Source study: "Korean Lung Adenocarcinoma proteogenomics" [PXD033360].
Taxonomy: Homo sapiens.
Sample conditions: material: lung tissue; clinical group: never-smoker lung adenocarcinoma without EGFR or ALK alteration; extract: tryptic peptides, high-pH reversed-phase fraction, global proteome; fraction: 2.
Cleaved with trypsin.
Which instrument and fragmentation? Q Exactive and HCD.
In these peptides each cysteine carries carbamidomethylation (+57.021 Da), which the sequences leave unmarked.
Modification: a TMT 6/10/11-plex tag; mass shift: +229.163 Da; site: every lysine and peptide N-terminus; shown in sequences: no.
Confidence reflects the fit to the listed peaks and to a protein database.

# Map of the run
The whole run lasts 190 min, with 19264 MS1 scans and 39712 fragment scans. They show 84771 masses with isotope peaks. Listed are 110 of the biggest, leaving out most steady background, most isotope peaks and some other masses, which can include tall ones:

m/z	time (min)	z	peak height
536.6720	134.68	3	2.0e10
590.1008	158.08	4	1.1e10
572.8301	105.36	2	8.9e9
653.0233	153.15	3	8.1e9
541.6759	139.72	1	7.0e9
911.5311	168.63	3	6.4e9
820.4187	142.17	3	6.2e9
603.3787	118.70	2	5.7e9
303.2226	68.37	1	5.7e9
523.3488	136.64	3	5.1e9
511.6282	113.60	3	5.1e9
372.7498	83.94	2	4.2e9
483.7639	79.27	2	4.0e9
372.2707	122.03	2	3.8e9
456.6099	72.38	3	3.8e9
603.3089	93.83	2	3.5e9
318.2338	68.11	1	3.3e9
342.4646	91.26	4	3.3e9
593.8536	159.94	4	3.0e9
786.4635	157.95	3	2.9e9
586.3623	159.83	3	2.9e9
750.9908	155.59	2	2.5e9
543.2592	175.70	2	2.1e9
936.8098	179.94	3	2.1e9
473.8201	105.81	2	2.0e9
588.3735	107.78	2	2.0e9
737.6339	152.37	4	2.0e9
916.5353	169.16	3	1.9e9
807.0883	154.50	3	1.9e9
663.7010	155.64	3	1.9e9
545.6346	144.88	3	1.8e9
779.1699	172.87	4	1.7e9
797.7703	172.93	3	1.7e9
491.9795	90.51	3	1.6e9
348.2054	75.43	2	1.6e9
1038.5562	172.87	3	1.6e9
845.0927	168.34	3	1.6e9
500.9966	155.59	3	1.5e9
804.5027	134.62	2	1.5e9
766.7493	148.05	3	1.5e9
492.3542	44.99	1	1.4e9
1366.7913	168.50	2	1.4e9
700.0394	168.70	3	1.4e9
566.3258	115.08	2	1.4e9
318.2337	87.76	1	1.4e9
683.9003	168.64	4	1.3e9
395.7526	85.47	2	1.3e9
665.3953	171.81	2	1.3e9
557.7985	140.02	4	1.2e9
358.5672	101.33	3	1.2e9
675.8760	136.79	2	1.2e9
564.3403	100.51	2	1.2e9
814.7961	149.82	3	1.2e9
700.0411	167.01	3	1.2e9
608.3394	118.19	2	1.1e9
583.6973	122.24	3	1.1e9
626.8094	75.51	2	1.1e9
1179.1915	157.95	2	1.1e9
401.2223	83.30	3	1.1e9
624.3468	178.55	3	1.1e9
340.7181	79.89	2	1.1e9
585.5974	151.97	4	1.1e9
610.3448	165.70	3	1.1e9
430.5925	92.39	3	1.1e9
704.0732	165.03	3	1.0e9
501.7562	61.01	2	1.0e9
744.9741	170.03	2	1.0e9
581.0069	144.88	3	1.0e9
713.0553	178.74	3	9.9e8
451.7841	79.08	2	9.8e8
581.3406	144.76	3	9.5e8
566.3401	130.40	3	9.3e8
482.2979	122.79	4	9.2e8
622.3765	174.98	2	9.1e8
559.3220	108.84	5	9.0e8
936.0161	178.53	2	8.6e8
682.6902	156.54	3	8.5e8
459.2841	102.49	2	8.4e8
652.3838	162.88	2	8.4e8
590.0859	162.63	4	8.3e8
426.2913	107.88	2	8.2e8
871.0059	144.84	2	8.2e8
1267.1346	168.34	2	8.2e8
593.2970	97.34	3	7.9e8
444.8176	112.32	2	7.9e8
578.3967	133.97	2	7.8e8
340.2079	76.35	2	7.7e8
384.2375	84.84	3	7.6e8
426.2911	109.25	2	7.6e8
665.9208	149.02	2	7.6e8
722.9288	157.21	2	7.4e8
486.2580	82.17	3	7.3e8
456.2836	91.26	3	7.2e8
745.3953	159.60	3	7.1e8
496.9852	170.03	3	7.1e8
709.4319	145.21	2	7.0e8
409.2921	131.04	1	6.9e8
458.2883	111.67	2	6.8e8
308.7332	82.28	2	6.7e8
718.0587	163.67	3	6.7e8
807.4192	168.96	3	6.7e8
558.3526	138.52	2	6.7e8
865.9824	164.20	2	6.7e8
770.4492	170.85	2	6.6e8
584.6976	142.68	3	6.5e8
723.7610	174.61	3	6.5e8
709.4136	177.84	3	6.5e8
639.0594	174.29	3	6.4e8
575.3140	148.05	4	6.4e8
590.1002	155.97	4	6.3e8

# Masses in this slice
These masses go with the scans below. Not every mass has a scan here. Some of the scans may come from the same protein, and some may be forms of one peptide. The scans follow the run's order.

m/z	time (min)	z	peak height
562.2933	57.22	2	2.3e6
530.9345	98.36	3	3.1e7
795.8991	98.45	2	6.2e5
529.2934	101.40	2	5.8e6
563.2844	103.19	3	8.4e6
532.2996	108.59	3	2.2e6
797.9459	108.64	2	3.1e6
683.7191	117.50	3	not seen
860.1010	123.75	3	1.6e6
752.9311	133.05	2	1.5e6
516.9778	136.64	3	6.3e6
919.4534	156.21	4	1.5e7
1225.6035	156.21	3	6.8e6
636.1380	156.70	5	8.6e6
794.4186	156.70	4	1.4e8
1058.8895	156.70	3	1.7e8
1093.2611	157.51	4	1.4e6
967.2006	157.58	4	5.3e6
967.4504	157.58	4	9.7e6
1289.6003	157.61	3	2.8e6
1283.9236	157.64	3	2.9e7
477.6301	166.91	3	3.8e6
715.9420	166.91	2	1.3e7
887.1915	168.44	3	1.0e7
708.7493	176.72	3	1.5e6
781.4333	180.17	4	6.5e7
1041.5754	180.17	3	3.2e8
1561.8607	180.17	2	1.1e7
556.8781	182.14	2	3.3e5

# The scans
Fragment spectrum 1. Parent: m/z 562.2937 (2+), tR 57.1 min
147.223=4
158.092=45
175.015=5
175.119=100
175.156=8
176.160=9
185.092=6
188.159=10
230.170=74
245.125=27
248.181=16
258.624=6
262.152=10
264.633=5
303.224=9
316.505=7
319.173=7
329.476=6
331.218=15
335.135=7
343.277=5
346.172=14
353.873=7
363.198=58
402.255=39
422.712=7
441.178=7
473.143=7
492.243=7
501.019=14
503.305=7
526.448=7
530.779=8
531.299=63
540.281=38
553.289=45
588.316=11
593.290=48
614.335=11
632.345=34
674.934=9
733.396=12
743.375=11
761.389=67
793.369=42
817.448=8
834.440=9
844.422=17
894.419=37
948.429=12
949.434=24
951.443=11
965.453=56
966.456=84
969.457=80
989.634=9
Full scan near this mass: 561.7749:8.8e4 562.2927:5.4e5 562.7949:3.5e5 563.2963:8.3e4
Candidates, best first:
#1 TAETETSR (confidence 99%)
Protein: A-kinase anchor protein 13 (AKAP13, Q12802)
Peak identities: 158.092: y1-NH3, 175.119: y1, 230.170: tag ion, 245.125: y2-NH3, 262.152: y2, 303.224: a1, 331.218: b1, 346.172: y3-NH3, 363.198: y3, 402.255: b2, 492.243: y4, 503.305: a3, 531.299: b3, 553.289: prec-H2O²⁺, 593.290: y5, 614.335: b4-H2O, 632.345: b4, 733.396: a5, 743.375: b5-H2O, 761.389: b5, 793.369: y7, 844.422: b6-H2O

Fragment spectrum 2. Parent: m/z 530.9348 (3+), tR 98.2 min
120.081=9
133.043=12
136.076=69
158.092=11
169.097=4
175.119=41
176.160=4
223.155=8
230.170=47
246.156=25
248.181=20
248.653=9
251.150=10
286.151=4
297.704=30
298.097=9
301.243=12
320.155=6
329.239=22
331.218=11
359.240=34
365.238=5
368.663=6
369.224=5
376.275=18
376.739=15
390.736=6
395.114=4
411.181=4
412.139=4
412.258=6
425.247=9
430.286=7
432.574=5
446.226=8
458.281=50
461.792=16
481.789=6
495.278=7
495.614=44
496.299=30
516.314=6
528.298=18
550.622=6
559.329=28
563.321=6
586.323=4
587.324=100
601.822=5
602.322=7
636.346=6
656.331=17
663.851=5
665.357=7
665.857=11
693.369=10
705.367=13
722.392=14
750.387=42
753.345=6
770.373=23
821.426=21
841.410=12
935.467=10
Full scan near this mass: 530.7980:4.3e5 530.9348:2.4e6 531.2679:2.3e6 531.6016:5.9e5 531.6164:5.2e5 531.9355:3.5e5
Candidates, best first:
#1 VEEYANCHLAR (confidence 99%)
Protein: Serotransferrin (TF, P02787)
Peak identities: 133.043: immonium C(cam), 136.076: immonium Y, 158.092: y1-NH3, 175.119: y1, 223.155: int. HL-CO, 230.170: tag ion, 246.156: y2, 248.653: y4²⁺, 251.150: int. HL, 298.097: int. CH, 301.243: a1, 320.155: y5-NH3²⁺, 329.239: b1, 359.240: y3, 411.181: int. CHL, 412.139: int. NCH, 430.286: a2, 458.281: b2, 496.299: y4, 559.329: a3, 587.324: b3, 656.331: y5, 722.392: a4, 750.387: b4, 753.345: y6-NH3, 770.373: y6, 821.426: b5, 841.410: y7, 935.467: b6

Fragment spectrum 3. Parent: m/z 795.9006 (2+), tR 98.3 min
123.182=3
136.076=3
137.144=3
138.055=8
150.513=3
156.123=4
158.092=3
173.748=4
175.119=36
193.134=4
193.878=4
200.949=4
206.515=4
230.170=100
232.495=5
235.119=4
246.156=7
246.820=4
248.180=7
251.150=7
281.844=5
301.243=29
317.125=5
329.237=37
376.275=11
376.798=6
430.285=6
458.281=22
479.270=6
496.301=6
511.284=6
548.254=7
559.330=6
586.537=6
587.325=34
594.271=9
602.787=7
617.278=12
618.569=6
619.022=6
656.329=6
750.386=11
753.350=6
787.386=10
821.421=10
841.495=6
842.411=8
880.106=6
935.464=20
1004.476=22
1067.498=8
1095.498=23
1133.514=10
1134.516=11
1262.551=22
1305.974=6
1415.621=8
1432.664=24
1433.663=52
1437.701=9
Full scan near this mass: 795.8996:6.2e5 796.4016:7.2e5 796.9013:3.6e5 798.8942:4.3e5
Same neutral mass as scan 2, at another charge and at about the same time. Shared peaks include that scan's b3, b4, b5, b6, y1, y2, y4 and y5.
Candidates, best first:
#1 VEEYANCHLAR (confidence 99%)
Protein: Serotransferrin (TF, P02787)
Peak identities: 136.076: immonium Y, 158.092: y1-NH3, 175.119: y1, 230.170: tag ion, 246.156: y2, 251.150: int. HL, 301.243: a1, 329.237: b1, 430.285: a2, 458.281: b2, 479.270: y4-NH3, 496.301: y4, 559.330: a3, 587.325: b3, 656.329: y5, 750.386: b4, 753.350: y6-NH3, 787.386: prec-NH3²⁺, 821.421: b5, 935.464: b6, 1004.476: y8, 1067.498: a7, 1095.498: b7, 1133.514: y9, 1134.516: y9 iso1, 1262.551: y10

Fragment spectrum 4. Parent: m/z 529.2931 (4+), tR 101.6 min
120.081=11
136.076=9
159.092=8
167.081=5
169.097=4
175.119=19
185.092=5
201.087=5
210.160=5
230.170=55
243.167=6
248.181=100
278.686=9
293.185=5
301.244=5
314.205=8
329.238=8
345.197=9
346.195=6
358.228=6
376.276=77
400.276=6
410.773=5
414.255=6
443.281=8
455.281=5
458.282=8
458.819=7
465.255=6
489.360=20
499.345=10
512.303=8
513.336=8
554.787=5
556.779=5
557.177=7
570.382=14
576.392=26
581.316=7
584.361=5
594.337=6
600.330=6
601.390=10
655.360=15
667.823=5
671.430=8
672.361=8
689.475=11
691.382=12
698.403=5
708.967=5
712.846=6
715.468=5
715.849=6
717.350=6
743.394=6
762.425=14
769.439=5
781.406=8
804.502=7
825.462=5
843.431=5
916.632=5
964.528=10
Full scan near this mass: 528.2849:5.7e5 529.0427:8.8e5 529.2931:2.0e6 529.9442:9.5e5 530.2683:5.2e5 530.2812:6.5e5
Candidates, best first:
#1 APSVANVGSHCDLSLK isolated at M+1 (confidence 99%)
Protein: Filamin-A (FLNA, P21333)
Peak identities: 230.170: tag ion, 314.205: int. LSL, 376.276: y1, 489.360: y2, 576.392: y3, 584.361: b4, 689.475: y4, 712.846: b12²⁺, 769.439: b6, 804.502: y5, 964.528: y6

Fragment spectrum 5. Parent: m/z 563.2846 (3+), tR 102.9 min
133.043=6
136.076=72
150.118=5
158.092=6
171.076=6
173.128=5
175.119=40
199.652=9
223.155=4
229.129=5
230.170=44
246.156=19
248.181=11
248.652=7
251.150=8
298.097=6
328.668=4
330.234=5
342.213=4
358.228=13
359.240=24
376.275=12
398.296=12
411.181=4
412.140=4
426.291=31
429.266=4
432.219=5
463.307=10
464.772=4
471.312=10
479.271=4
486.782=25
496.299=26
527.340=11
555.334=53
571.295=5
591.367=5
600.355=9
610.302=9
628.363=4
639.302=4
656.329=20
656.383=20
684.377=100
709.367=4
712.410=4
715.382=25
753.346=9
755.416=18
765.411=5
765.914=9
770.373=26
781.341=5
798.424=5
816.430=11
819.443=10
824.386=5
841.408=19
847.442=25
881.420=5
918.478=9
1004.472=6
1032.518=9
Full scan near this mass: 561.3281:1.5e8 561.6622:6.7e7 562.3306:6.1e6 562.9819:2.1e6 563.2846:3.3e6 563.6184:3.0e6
Relative to scan 3, this peptide measures about 97.05 Da heavier. The peaks in common include that scan's y1, y2, y4, y5 and y8. Moved by the same mass: scan 3's b1 to 426.291 (b2 here), b2 to 555.334 (b3 here), b3 to 684.377 (b4 here), b4 to 847.442 (b5 here), b5 to 918.478 (b6 here).
Candidates, best first:
#1 PVEEYANCHLAR (confidence 99%)
Protein: Serotransferrin (TF, P02787)
Peak identities: 133.043: immonium C(cam), 136.076: immonium Y, 158.092: y1-NH3, 175.119: y1, 223.155: int. HL-CO, 229.129: y2-NH3, 230.170: tag ion, 246.156: y2, 248.652: y4²⁺, 251.150: int. HL, 298.097: int. CH, 328.668: y5²⁺, 342.213: y3-NH3, 359.240: y3, 398.296: a2, 411.181: int. CHL, 412.140: int. NCH, 426.291: b2, 479.271: y4-NH3, 496.299: y4, 527.340: a3, 555.334: b3, 639.302: y5-NH3, 656.329: y5, 656.383: a4, 684.377: b4, 753.346: y6-NH3, 770.373: y6, 819.443: a5, 824.386: y7-NH3, 841.408: y7, 847.442: b5, 918.478: b6, 1004.472: y8, 1032.518: b7

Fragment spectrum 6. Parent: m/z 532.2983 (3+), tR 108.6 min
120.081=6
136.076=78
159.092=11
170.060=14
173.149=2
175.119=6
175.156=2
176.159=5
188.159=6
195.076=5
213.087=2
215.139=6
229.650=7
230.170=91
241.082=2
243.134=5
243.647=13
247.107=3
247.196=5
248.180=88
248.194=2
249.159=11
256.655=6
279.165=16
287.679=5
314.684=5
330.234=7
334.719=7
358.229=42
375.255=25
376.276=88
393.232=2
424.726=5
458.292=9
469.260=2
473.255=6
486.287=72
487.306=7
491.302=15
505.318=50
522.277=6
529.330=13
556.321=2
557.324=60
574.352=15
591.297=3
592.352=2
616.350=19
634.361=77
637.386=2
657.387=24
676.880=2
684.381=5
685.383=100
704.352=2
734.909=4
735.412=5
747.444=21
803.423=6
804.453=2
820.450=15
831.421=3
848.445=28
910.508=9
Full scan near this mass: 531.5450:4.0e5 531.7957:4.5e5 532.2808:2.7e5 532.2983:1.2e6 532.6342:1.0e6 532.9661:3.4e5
Candidates, best first:
#1 QQAQYLEEK (confidence 99%)
Protein: A-kinase anchor protein 13 (AKAP13, Q12802)
Peak identities: 136.076: immonium Y, 215.139: int. LE-CO, 230.170: tag ion, 243.134: int. LE, 330.234: a1, 358.229: b1, 376.276: y1, 458.292: a2, 469.260: b2-NH3, 486.287: b2, 487.306: y2-H2O, 505.318: y2, 529.330: a3, 557.324: b3, 616.350: y3-H2O, 634.361: y3, 657.387: a4, 685.383: b4, 747.444: y4, 820.450: a5, 831.421: b5-NH3, 848.445: b5, 910.508: y5

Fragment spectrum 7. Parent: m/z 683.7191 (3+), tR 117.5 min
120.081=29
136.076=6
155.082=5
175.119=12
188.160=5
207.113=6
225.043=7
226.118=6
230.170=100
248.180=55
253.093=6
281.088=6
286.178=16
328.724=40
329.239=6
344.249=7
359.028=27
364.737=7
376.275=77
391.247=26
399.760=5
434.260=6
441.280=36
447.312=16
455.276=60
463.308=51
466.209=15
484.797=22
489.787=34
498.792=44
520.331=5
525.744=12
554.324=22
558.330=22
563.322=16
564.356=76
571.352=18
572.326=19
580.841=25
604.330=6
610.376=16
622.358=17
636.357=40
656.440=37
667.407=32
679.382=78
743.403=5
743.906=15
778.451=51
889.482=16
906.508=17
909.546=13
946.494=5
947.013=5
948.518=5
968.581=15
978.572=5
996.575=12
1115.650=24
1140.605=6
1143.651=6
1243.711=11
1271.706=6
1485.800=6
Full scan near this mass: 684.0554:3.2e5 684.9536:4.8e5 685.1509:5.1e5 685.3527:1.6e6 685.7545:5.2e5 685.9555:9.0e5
Candidates, best first:
#1 RANLPQSFQVDTSK (confidence 99%)
Protein: Filamin-A (FLNA, P21333)
Peak identities: 120.081: immonium F, 226.118: int. PQ, 230.170: tag ion, 286.178: b3²⁺, 376.275: y1, 391.247: b5²⁺, 455.276: b6²⁺, 463.308: y2, 489.787: b7-H2O²⁺, 498.792: b7²⁺, 554.324: b3-NH3, 563.322: b8-H2O²⁺, 564.356: y3, 571.352: b3, 572.326: b8²⁺, 636.357: b9²⁺, 667.407: b4-NH3, 679.382: y4, 743.403: b11²⁺, 778.451: y5, 889.482: y6-NH3, 906.508: y6, 909.546: b6, 968.581: a7, 978.572: b7-H2O, 996.575: b7, 1115.650: a8, 1140.605: y8, 1143.651: b8, 1243.711: a9, 1271.706: b9, 1485.800: b11

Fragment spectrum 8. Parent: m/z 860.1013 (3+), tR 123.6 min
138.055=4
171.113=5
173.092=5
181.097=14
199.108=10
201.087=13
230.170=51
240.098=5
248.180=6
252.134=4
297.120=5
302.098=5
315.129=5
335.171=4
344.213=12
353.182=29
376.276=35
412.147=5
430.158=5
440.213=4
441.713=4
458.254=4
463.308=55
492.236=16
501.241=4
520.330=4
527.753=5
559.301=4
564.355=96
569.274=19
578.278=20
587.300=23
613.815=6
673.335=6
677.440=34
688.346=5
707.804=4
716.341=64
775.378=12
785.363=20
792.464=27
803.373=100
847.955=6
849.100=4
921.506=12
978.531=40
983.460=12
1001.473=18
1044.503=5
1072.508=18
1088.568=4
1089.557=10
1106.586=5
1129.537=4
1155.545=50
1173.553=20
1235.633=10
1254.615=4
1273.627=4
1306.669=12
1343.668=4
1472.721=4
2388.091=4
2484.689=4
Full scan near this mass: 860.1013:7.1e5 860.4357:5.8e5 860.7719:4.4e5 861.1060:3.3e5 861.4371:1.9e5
Candidates, best first:
#1 NNEESPTATVAEQGEDITSK (confidence 99%)
Protein: Peptidyl-prolyl cis-trans isomerase FKBP5 (FKBP5, Q13451)
Peak identities: 171.113: int. VA, 173.092: int. TA, 181.097: int. PT-H2O, 199.108: int. PT, 201.087: int. AE, 230.170: tag ion, 297.120: int. EQG-H2O, 302.098: int. GED, 315.129: int. EQG, 344.213: b1, 376.276: y1, 430.158: int. QGED, 458.254: b2, 463.308: y2, 559.301: a3, 564.355: y3, 587.300: b3, 677.440: y4, 688.346: a4, 716.341: b4, 775.378: a5, 785.363: b5-H2O, 792.464: y5, 803.373: b5, 921.506: y6, 978.531: y7, 983.460: b7-H2O, 1001.473: b7, 1072.508: b8, 1088.568: y8-H2O, 1089.557: y8-NH3, 1106.586: y8, 1155.545: b9-H2O, 1173.553: b9, 1235.633: y9, 1254.615: b10-H2O, 1306.669: y10, 1343.668: b11

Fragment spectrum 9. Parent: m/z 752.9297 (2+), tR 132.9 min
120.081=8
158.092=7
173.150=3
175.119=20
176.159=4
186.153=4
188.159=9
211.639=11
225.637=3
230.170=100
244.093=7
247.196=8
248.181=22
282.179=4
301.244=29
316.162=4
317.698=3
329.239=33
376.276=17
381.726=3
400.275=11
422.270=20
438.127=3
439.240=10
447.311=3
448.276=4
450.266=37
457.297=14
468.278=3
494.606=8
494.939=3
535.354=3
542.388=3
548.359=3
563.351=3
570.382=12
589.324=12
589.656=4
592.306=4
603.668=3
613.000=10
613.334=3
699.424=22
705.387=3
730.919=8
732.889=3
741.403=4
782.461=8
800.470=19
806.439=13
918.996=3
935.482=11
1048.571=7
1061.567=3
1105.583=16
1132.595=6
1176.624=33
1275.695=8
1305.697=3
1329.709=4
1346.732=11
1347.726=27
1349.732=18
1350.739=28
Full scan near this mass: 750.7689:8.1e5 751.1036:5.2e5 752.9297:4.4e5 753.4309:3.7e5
Candidates, best first:
#1 VAGLETISTATGR (confidence 99%)
Protein: Delta(14)-sterol reductase TM7SF2 (TM7SF2, O76062)
Peak identities: 158.092: y1-NH3, 175.119: y1, 230.170: tag ion, 301.244: a1, 316.162: y3-NH3, 329.239: b1, 400.275: b2, 457.297: b3, 542.388: a4, 570.382: b4, 592.306: y6, 699.424: b5, 705.387: y7, 782.461: b6-H2O, 800.470: b6, 806.439: y8, 935.482: y9, 1048.571: y10, 1105.583: y11, 1176.624: y12

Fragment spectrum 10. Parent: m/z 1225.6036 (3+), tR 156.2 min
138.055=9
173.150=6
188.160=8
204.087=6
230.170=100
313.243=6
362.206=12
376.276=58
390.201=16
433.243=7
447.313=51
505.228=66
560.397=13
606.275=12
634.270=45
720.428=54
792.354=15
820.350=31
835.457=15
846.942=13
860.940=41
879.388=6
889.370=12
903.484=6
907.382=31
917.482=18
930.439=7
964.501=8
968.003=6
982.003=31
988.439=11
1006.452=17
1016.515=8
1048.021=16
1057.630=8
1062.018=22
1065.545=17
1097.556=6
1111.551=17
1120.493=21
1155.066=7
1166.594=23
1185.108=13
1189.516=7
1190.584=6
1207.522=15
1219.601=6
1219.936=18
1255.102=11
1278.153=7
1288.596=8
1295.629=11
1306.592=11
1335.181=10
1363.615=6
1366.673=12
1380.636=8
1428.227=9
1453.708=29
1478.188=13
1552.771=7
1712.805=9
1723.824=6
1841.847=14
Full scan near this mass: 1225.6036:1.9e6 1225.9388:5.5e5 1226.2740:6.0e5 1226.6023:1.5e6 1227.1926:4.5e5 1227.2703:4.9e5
Candidates, best first:
#1 CDEWSVNSVGKIECVSAETTEDCIAK (confidence 99%)
Protein: Serotransferrin (TF, P02787)
Peak identities: 230.170: tag ion, 362.206: a1, 376.276: y1, 390.201: b1, 447.313: y2, 505.228: b2, 560.397: y3, 606.275: a3, 634.270: b3, 720.428: y4, 792.354: a4, 820.350: b4, 835.457: y5, 860.940: b11²⁺, 879.388: a5, 889.370: b5-H2O, 907.382: b5, 917.482: b12²⁺, 964.501: y6, 982.003: b13²⁺, 988.439: b6-H2O, 1006.452: b6, 1062.018: b14²⁺, 1065.545: y7, 1111.551: b15²⁺, 1120.493: b7, 1155.066: b16²⁺, 1166.594: y8, 1185.108: y17²⁺, 1189.516: b8-H2O, 1190.584: b17²⁺, 1207.522: b8, 1219.601: prec-H2O³⁺, 1219.936: prec-NH3³⁺, 1255.102: b18²⁺, 1278.153: y19²⁺, 1295.629: y9, 1306.592: b9, 1335.181: y20²⁺, 1363.615: b10, 1366.673: y10, 1428.227: y22²⁺, 1453.708: y11, 1478.188: b22²⁺, 1552.771: y12, 1712.805: y13, 1841.847: y14

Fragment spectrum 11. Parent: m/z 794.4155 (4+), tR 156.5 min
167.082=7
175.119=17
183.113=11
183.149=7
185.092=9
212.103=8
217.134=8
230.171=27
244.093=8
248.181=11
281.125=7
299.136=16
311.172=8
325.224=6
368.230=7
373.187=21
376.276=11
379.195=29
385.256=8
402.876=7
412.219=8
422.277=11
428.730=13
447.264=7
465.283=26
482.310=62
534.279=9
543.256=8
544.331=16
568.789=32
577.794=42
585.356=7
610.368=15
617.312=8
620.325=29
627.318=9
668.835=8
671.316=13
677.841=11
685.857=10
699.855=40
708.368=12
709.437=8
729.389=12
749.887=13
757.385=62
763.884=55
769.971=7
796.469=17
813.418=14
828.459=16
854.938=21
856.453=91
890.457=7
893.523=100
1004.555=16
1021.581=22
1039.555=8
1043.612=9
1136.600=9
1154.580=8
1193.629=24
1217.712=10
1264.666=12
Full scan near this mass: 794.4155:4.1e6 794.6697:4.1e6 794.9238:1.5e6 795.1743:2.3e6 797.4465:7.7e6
Candidates, best first:
#1 FGGEHVPNSPFQVTALAGDQPSVQPPLR (confidence 99%)
Protein: Filamin-A (FLNA, P21333)
Peak identities: 167.082: int. SP-H2O, 175.119: y1, 185.092: int. SP, 212.103: int. PN, 230.171: tag ion, 244.093: int. DQ, 281.125: int. PNS-H2O, 299.136: int. PNS, 311.172: int. VPN, 368.230: y3-NH3, 373.187: int. PFQ, 379.195: b5²⁺, 385.256: y3, 412.219: int. QPSV, 428.730: b6²⁺, 447.264: y8²⁺, 465.283: y4-NH3, 482.310: y4, 534.279: b8²⁺, 543.256: int. PNSPF, 568.789: b9-H2O²⁺, 577.794: b9²⁺, 610.368: y5, 617.312: b10-H2O²⁺, 620.325: b4, 671.316: int. PNSPFQ, 699.855: b11²⁺, 709.437: y6, 729.389: a5, 757.385: b5, 763.884: b12²⁺, 796.469: y7, 813.418: b13²⁺, 828.459: a6, 854.938: b14-H2O²⁺, 856.453: b6, 890.457: b15-H2O²⁺, 893.523: y8, 1004.555: y9-NH3, 1021.581: y9, 1136.600: y10, 1154.580: b9, 1193.629: y11, 1264.666: y12

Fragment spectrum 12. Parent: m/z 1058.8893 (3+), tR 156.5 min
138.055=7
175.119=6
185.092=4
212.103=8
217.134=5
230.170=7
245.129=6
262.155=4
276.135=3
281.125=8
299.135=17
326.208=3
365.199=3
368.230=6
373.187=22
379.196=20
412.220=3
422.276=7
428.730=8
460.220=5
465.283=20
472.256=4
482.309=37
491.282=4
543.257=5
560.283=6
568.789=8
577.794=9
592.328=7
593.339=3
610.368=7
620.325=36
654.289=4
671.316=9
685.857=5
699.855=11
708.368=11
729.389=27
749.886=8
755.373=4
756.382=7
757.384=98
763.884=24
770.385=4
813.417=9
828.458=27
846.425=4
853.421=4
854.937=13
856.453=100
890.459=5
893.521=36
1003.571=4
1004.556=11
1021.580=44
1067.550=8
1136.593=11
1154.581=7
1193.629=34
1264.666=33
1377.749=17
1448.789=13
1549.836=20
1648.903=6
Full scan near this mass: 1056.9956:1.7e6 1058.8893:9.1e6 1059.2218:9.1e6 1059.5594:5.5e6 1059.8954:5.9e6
The same neutral mass as scan 11, at another charge and at about the same time. Shared peaks include that scan's b13²⁺, y1, y4, y5, y8, y9, y11 and y12.
Candidates, best first:
#1 FGGEHVPNSPFQVTALAGDQPSVQPPLR (confidence 99%)
Protein: Filamin-A (FLNA, P21333)
Peak identities: 175.119: y1, 185.092: int. SP, 212.103: int. PN, 217.134: int. PF-CO, 230.170: tag ion, 245.129: int. PF, 276.135: int. FQ, 281.125: int. PNS-H2O, 299.135: int. PNS, 368.230: y3-NH3, 373.187: int. PFQ, 379.196: b5²⁺, 412.220: int. QPSV, 428.730: b6²⁺, 460.220: int. SPFQ, 465.283: y4-NH3, 472.256: int. PFQV, 482.309: y4, 491.282: b3, 543.257: int. PNSPF, 568.789: b9-H2O²⁺, 577.794: b9²⁺, 592.328: a4, 593.339: y5-NH3, 610.368: y5, 620.325: b4, 671.316: int. PNSPFQ, 699.855: b11²⁺, 729.389: a5, 755.373: b12-NH3²⁺, 757.384: b5, 763.884: b12²⁺, 813.417: b13²⁺, 828.458: a6, 854.937: b14-H2O²⁺, 856.453: b6, 890.459: b15-H2O²⁺, 893.521: y8, 1003.571: y9-H2O, 1004.556: y9-NH3, 1021.580: y9, 1067.550: b8, 1154.581: b9, 1193.629: y11, 1264.666: y12, 1377.749: y13, 1448.789: y14, 1549.836: y15, 1648.903: y16

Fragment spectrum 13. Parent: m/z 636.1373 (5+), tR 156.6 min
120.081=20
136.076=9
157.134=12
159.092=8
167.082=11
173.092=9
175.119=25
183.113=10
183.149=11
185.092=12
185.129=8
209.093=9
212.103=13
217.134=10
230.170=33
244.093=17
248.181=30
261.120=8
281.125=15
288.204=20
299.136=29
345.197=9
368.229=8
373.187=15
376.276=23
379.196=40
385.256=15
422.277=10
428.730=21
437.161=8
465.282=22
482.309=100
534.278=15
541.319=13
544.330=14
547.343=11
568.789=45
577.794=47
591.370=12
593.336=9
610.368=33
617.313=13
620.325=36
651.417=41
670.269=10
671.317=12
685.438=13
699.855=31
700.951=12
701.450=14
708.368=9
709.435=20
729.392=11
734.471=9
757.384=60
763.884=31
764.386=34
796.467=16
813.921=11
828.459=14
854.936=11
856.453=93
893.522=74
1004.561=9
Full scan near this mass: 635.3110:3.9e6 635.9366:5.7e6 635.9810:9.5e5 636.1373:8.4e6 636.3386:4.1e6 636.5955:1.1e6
Candidates, best first:
#1 FGGEHVPNSPFQVTALAGDQPSVQPPLR isolated at M+2 (confidence 98%)
Protein: Filamin-A (FLNA, P21333)
Peak identities: 120.081: immonium F, 157.134: int. AL-CO, 167.082: int. SP-H2O, 173.092: int. TA, 175.119: y1, 185.092: int. SP, 185.129: int. AL, 212.103: int. PN, 230.170: tag ion, 244.093: int. DQ, 281.125: int. PNS-H2O, 288.204: y2, 299.136: int. PNS, 368.229: y3-NH3, 373.187: int. PFQ, 379.196: b5²⁺, 385.256: y3, 428.730: b6²⁺, 465.282: y4-NH3, 482.309: y4, 534.278: b8²⁺, 568.789: b9-H2O²⁺, 577.794: b9²⁺, 593.336: y5-NH3, 610.368: y5, 617.313: b10-H2O²⁺, 620.325: b4, 671.317: int. PNSPFQ, 699.855: b11²⁺, 709.435: y6, 729.392: a5, 757.384: b5, 763.884: b12²⁺, 764.386: b12²⁺ iso1, 796.467: y7, 828.459: a6, 854.936: b14-H2O²⁺, 856.453: b6, 893.522: y8, 1004.561: y9-NH3

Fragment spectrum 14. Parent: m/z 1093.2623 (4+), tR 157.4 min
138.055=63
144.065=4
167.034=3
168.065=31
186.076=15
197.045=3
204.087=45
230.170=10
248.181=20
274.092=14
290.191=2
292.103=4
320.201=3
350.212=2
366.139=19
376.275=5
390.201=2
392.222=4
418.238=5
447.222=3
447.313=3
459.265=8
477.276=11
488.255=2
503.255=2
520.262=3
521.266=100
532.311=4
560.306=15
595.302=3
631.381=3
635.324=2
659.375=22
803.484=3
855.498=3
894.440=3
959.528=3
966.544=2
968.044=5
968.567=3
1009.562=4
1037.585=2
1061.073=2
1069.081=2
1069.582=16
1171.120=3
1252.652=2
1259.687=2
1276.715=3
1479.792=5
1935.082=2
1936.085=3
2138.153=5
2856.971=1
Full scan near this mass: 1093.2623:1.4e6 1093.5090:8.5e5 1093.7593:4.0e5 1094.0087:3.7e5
Candidates, best first:
#1 CGLVPVLAENYNK carrying about 2434 Da of N-glycan of unsettled composition, taking the precursor as the M+1 isotope peak (confidence 90%)
Protein: Serotransferrin (TF, P02787)
Peak identities: 138.055: HexNAc fragment oxonium, 144.065: HexNAc fragment oxonium, 168.065: HexNAc-2H2O oxonium, 186.076: HexNAc-H2O oxonium, 204.087: HexNAc oxonium, 230.170: tag ion, 274.092: NeuAc-H2O oxonium, 292.103: NeuAc oxonium, 366.139: HexHexNAc oxonium, 376.275: y1, 390.201: b1, 447.222: b2, 532.311: a3, 560.306: b3, 631.381: a4, 659.375: b4, 855.498: b6, 968.044: Y0²⁺, 1069.582: Y1²⁺, 1171.120: Y2²⁺, 1259.687: y9-NH3, 1276.715: y9, 1935.082: Y0, 1936.085: Y0 iso1, 2138.153: Y1

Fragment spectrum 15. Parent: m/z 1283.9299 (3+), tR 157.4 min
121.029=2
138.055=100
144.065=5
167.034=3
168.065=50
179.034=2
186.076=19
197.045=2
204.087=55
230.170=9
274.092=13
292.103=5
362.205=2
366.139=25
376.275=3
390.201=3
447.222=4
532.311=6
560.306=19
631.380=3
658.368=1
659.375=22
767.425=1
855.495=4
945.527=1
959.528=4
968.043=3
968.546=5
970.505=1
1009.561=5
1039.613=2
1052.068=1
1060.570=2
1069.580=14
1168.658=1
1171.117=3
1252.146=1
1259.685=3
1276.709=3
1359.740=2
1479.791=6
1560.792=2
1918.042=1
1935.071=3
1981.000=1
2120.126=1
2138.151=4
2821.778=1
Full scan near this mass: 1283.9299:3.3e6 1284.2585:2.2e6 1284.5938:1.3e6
Candidates, best first:
#1 CGLVPVLAENYN[+1913.6770]K isolated at M+1 (confidence 90%)
Protein: Serotransferrin (TF, P02787)
Peak identities: 138.055: HexNAc fragment oxonium, 144.065: HexNAc fragment oxonium, 168.065: HexNAc-2H2O oxonium, 186.076: HexNAc-H2O oxonium, 204.087: HexNAc oxonium, 230.170: tag ion, 274.092: NeuAc-H2O oxonium, 292.103: NeuAc oxonium, 362.205: a1, 366.139: HexHexNAc oxonium, 376.275: y1, 390.201: b1, 447.222: b2, 532.311: a3, 560.306: b3, 631.380: a4, 659.375: b4, 767.425: y4, 855.495: b6, 968.043: Y0²⁺, 968.546: Y0²⁺ iso1, 1039.613: b8, 1069.580: Y1²⁺, 1168.658: b9, 1171.117: Y2²⁺, 1252.146: Y3²⁺, 1259.685: y9-NH3, 1276.709: y9, 1935.071: Y0, 2138.151: Y1

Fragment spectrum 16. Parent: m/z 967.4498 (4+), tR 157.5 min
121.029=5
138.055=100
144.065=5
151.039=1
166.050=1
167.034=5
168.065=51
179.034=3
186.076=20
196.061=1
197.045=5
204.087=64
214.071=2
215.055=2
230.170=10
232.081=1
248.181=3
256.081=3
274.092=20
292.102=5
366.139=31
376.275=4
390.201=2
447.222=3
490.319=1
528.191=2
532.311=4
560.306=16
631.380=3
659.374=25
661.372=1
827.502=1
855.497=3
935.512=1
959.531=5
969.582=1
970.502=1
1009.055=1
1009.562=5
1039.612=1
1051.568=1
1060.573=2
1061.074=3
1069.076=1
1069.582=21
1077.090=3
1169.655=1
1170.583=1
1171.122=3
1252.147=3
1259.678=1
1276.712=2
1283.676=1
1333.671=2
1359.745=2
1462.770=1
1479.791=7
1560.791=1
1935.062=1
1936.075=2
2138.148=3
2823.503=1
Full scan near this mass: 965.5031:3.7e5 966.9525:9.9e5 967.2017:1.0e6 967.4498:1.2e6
Candidates, best first:
#1 CGLVPVLAENYNK, glycosylated (about 1931 Da of glycan, composition uncertain), taking the precursor as the M+1 isotope peak (confidence 90%)
Protein: Serotransferrin (TF, P02787)
Peak identities: 138.055: HexNAc fragment oxonium, 144.065: HexNAc fragment oxonium, 168.065: HexNAc-2H2O oxonium, 186.076: HexNAc-H2O oxonium, 204.087: HexNAc oxonium, 230.170: tag ion, 366.139: HexHexNAc oxonium, 376.275: y1, 390.201: b1, 447.222: b2, 490.319: y2, 528.191: Hex2HexNAc oxonium, 532.311: a3, 560.306: b3, 631.380: a4, 659.374: b4, 827.502: a6, 855.497: b6, 1039.612: b8, 1069.582: Y1²⁺, 1171.122: Y2²⁺, 1252.147: Y3²⁺, 1259.678: y9-NH3, 1276.712: y9, 1935.062: Y0, 1936.075: Y0 iso1, 2138.148: Y1

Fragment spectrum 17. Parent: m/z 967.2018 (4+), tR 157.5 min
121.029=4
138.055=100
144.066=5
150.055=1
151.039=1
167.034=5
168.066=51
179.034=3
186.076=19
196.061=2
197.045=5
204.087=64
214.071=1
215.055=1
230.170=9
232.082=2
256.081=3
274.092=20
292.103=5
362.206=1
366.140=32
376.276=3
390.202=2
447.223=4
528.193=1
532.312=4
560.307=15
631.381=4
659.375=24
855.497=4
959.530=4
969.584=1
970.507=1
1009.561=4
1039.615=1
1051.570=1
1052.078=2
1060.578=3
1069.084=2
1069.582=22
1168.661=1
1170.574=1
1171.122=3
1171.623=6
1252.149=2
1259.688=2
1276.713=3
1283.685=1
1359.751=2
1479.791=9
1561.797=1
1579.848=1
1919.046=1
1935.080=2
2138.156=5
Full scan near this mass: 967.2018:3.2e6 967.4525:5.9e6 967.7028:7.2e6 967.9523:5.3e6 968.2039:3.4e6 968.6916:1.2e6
Candidates, best first:
#1 CGLVPVLAENYNK carrying about 1931 Da of N-glycan of unsettled composition (confidence 90%)
Protein: Serotransferrin (TF, P02787)
Peak identities: 138.055: HexNAc fragment oxonium, 144.066: HexNAc fragment oxonium, 168.066: HexNAc-2H2O oxonium, 186.076: HexNAc-H2O oxonium, 204.087: HexNAc oxonium, 230.170: tag ion, 362.206: a1, 366.140: HexHexNAc oxonium, 376.276: y1, 390.202: b1, 447.223: b2, 528.193: Hex2HexNAc oxonium, 532.312: a3, 560.307: b3, 631.381: a4, 659.375: b4, 855.497: b6, 1039.615: b8, 1069.582: Y1²⁺, 1168.661: b9, 1171.122: Y2²⁺, 1171.623: Y2²⁺ iso1, 1252.149: Y3²⁺, 1259.688: y9-NH3, 1276.713: y9, 1935.080: Y0, 2138.156: Y1

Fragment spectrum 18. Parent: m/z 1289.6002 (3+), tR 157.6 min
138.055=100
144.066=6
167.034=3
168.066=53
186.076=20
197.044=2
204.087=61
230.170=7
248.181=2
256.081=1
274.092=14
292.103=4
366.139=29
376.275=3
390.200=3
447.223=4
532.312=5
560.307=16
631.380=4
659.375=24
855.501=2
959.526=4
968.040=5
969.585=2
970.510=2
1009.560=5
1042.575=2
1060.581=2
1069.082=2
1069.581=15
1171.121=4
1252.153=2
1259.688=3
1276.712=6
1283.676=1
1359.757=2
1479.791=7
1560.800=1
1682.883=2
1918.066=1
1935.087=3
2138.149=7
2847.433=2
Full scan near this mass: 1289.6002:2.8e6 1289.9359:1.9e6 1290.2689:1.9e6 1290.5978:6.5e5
Candidates, best first:
#1 CGLVPVLAENYNK carrying about 1931 Da of N-glycan of unsettled composition, taking the precursor as the M+1 isotope peak (confidence 90%)
Protein: Serotransferrin (TF, P02787)
Peak identities: 138.055: HexNAc fragment oxonium, 144.066: HexNAc fragment oxonium, 168.066: HexNAc-2H2O oxonium, 186.076: HexNAc-H2O oxonium, 204.087: HexNAc oxonium, 230.170: tag ion, 366.139: HexHexNAc oxonium, 376.275: y1, 390.200: b1, 447.223: b2, 532.312: a3, 560.307: b3, 631.380: a4, 659.375: b4, 855.501: b6, 968.040: Y0²⁺, 1069.581: Y1²⁺, 1171.121: Y2²⁺, 1252.153: Y3²⁺, 1259.688: y9-NH3, 1276.712: y9, 1935.087: Y0, 2138.149: Y1

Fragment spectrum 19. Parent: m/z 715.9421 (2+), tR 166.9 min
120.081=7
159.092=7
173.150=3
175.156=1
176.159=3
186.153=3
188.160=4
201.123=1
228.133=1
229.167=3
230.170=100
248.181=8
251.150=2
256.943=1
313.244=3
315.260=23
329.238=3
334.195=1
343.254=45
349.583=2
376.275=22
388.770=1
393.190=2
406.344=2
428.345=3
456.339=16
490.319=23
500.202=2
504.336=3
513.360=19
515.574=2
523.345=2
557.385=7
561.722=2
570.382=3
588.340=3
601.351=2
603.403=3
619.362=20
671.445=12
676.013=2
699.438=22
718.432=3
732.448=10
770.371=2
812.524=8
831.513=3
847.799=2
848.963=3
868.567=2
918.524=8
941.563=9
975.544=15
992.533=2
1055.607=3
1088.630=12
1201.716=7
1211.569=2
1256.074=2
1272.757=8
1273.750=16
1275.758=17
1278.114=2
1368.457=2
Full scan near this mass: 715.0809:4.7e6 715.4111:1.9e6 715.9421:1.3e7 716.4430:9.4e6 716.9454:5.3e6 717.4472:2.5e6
Candidates, best first:
#1 LLGWIQ[+0.9840]NK (confidence 99%)
Protein: Filamin-A (FLNA, P21333) (or a close relative)
Peak identities: 159.092: immonium W, 230.170: tag ion, 315.260: a1, 343.254: b1, 376.275: y1, 428.345: a2, 456.339: b2, 490.319: y2, 513.360: b3, 601.351: y3-H2O, 619.362: y3, 671.445: a4, 699.438: b4, 732.448: y4, 812.524: b5, 918.524: y5, 941.563: b6, 975.544: y6, 1055.607: b7, 1088.630: y7

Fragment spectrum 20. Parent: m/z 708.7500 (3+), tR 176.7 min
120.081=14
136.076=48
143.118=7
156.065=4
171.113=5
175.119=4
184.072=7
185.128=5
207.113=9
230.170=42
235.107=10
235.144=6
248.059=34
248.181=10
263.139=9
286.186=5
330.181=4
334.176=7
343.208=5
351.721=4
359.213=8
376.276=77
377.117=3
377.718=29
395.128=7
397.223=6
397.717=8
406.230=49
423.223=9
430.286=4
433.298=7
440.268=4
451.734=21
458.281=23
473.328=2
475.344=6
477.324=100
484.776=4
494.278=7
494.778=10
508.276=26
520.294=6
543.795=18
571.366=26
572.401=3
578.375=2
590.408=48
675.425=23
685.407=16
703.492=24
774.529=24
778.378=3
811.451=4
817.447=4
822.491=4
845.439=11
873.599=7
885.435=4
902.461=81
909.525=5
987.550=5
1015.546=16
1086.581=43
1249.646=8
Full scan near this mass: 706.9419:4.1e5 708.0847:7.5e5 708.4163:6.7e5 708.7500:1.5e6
Candidates, best first:
#1 EVLNCGIAYVALLTK isolated at M+2 (confidence 99%)
Protein: Interferon-induced protein 44-like (IFI44L, Q53G44)
Peak identities: 136.076: immonium Y, 143.118: int. GI-CO, 171.113: int. GI, 185.128: int. IA, 207.113: int. AY-CO, 230.170: tag ion, 235.107: int. AY, 235.144: int. YV-CO, 263.139: int. YV, 334.176: int. AYV, 359.213: b1, 376.276: y1, 430.286: a2, 440.268: b2-H2O, 458.281: b2, 477.324: y2, 571.366: b3, 572.401: y3-H2O, 590.408: y3, 685.407: b4, 703.492: y4, 774.529: y5, 817.447: a5, 845.439: b5, 873.599: y6, 885.435: b6-NH3, 902.461: b6, 987.550: a7, 1015.546: b7, 1086.581: b8, 1249.646: b9

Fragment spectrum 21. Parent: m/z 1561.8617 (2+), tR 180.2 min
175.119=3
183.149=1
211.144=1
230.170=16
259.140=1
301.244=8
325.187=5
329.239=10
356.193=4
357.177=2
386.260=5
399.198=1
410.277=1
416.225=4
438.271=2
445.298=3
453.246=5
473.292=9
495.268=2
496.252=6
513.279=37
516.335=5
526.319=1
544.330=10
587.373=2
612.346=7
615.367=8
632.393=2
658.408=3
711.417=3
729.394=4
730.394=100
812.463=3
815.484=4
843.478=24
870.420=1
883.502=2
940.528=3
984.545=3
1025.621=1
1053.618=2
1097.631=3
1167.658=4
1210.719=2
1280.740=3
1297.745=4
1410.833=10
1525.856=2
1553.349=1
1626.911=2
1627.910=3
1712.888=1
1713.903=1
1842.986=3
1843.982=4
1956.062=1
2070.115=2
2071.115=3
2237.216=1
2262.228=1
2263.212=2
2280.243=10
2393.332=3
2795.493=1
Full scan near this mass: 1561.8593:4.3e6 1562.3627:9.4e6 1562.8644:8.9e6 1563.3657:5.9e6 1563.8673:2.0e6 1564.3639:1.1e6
Candidates, best first:
#1 VGSAADIPINISETDLSLLTATVVPPSGR (confidence 99%)
Protein: Filamin-A (FLNA, P21333)
Peak identities: 175.119: y1, 183.149: int. IP-CO, 211.144: int. IP, 230.170: tag ion, 301.244: a1, 325.187: int. PIN, 329.239: b1, 386.260: b2, 399.198: y4-NH3, 416.225: y4, 438.271: int. IPIN, 445.298: a3, 473.292: b3, 495.268: y5-H2O, 496.252: y5-NH3, 513.279: y5, 516.335: a4, 526.319: b4-H2O, 544.330: b4, 587.373: a5, 612.346: y6, 615.367: b5, 711.417: y7, 730.394: b6, 812.463: y8, 815.484: a7, 843.478: b7, 883.502: y9, 940.528: b8, 984.545: y10, 1025.621: a9, 1053.618: b9, 1097.631: y11, 1167.658: b10, 1210.719: y12, 1280.740: b11, 1297.745: y13, 1410.833: y14, 1525.856: y15, 1553.349: prec-NH3²⁺, 1626.911: y16, 1627.910: y16 iso1, 1712.888: b15, 1713.903: b15 iso1, 1842.986: y18, 1843.982: y18 iso1, 1956.062: y19, 2070.115: y20, 2071.115: y20 iso1, 2262.228: y22-H2O, 2263.212: y22-NH3, 2280.243: y22, 2393.332: y23

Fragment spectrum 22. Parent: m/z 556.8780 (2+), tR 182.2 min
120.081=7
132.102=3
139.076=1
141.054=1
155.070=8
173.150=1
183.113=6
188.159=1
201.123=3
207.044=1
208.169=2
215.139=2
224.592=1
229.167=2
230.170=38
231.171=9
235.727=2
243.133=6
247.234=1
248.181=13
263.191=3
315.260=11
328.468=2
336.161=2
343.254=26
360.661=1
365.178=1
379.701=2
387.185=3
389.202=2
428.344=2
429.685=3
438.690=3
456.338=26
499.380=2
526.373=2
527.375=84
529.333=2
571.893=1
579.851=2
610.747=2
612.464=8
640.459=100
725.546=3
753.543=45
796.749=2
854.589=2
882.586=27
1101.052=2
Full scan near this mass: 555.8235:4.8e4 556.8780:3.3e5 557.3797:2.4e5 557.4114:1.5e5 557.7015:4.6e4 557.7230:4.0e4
Candidates, best first:
#1 LIALLEVL (confidence 50%)
#2 LLALLEVL (confidence 50%)
The sequence fits with Ile and with Leu.
Protein: Filamin-A (FLNA, P21333) (or a close relative)
Peak identities (first sequence): 132.102: y1, 215.139: int. LE-CO, 230.170: tag ion, 231.171: y2, 243.133: int. LE, 315.260: a1, 343.254: b1, 428.344: a2, 456.338: b2, 499.380: a3, 527.375: b3, 612.464: a4, 640.459: b4, 725.546: a5, 753.543: b5, 854.589: a6, 882.586: b6

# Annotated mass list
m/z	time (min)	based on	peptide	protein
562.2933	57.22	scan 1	TAETETSR	AKAP13
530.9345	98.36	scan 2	VEEYANCHLAR	TF
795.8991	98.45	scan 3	VEEYANCHLAR	TF
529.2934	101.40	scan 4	APSVANVGSHCDLSLK isolated at M+1	FLNA
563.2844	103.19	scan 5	PVEEYANCHLAR	TF
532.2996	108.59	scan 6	QQAQYLEEK	AKAP13
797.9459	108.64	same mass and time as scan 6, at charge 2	QQAQYLEEK	AKAP13
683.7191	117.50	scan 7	RANLPQSFQVDTSK	FLNA
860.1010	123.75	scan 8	NNEESPTATVAEQGEDITSK	FKBP5
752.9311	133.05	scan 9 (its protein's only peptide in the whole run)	VAGLETISTATGR	TM7SF2 (rests on one peptide)
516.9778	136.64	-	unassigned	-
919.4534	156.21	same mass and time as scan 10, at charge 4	CDEWSVNSVGKIECVSAETTEDCIAK	TF
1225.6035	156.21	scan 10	CDEWSVNSVGKIECVSAETTEDCIAK	TF
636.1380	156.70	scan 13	FGGEHVPNSPFQVTALAGDQPSVQPPLR isolated at M+2	FLNA
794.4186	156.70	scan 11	FGGEHVPNSPFQVTALAGDQPSVQPPLR	FLNA
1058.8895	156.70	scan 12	FGGEHVPNSPFQVTALAGDQPSVQPPLR	FLNA
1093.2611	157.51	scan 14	CGLVPVLAENYNK with an N-glycan of about 2434 Da, composition not settled, taking the precursor as the M+1 isotope peak	TF
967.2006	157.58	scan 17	CGLVPVLAENYNK with an N-glycan of about 1931 Da, composition not settled	TF
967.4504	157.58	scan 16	CGLVPVLAENYNK carrying about 1931 Da of N-glycan of unsettled composition, taking the precursor as the M+1 isotope peak	TF
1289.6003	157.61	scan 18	CGLVPVLAENYNK carrying about 1931 Da of N-glycan of unsettled composition, taking the precursor as the M+1 isotope peak	TF
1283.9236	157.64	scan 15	CGLVPVLAENYN[+1913.6770]K isolated at M+1	TF
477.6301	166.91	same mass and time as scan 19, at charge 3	LLGWIQ[+0.9840]NK	FLNA (or a close relative)
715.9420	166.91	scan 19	LLGWIQ[+0.9840]NK	FLNA (or a close relative)
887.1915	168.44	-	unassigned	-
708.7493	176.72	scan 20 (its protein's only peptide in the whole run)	EVLNCGIAYVALLTK isolated at M+2	IFI44L (rests on one peptide)
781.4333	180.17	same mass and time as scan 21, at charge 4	VGSAADIPINISETDLSLLTATVVPPSGR	FLNA
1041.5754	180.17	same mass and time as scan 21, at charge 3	VGSAADIPINISETDLSLLTATVVPPSGR	FLNA
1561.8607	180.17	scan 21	VGSAADIPINISETDLSLLTATVVPPSGR	FLNA
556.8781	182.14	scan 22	LIALLEVL (I or L uncertain)	FLNA (or a close relative)

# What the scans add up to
- Scans 1 and 6: 2 peptides of A-kinase anchor protein 13 (AKAP13, Q12802). These scans cover residues 565-572 and 2590-2598 of its 2813 residues.
- Scans 2, 3, 5, 10, 14, 15, 16, 17 and 18: 4 peptides of Serotransferrin (TF, P02787). These scans cover residues 374-399, 421-433 and 589-600 of its 698 residues.
- Scans 4, 7, 11, 12, 13, 19, 21 and 22: 6 peptides of Filamin-A (FLNA, P21333). These scans cover residues 77-84, 172-179, 1464-1477, 1726-1753, 1965-1993 and 2150-2165 of its 2647 residues. 2 of the peptides could also come from a close relative.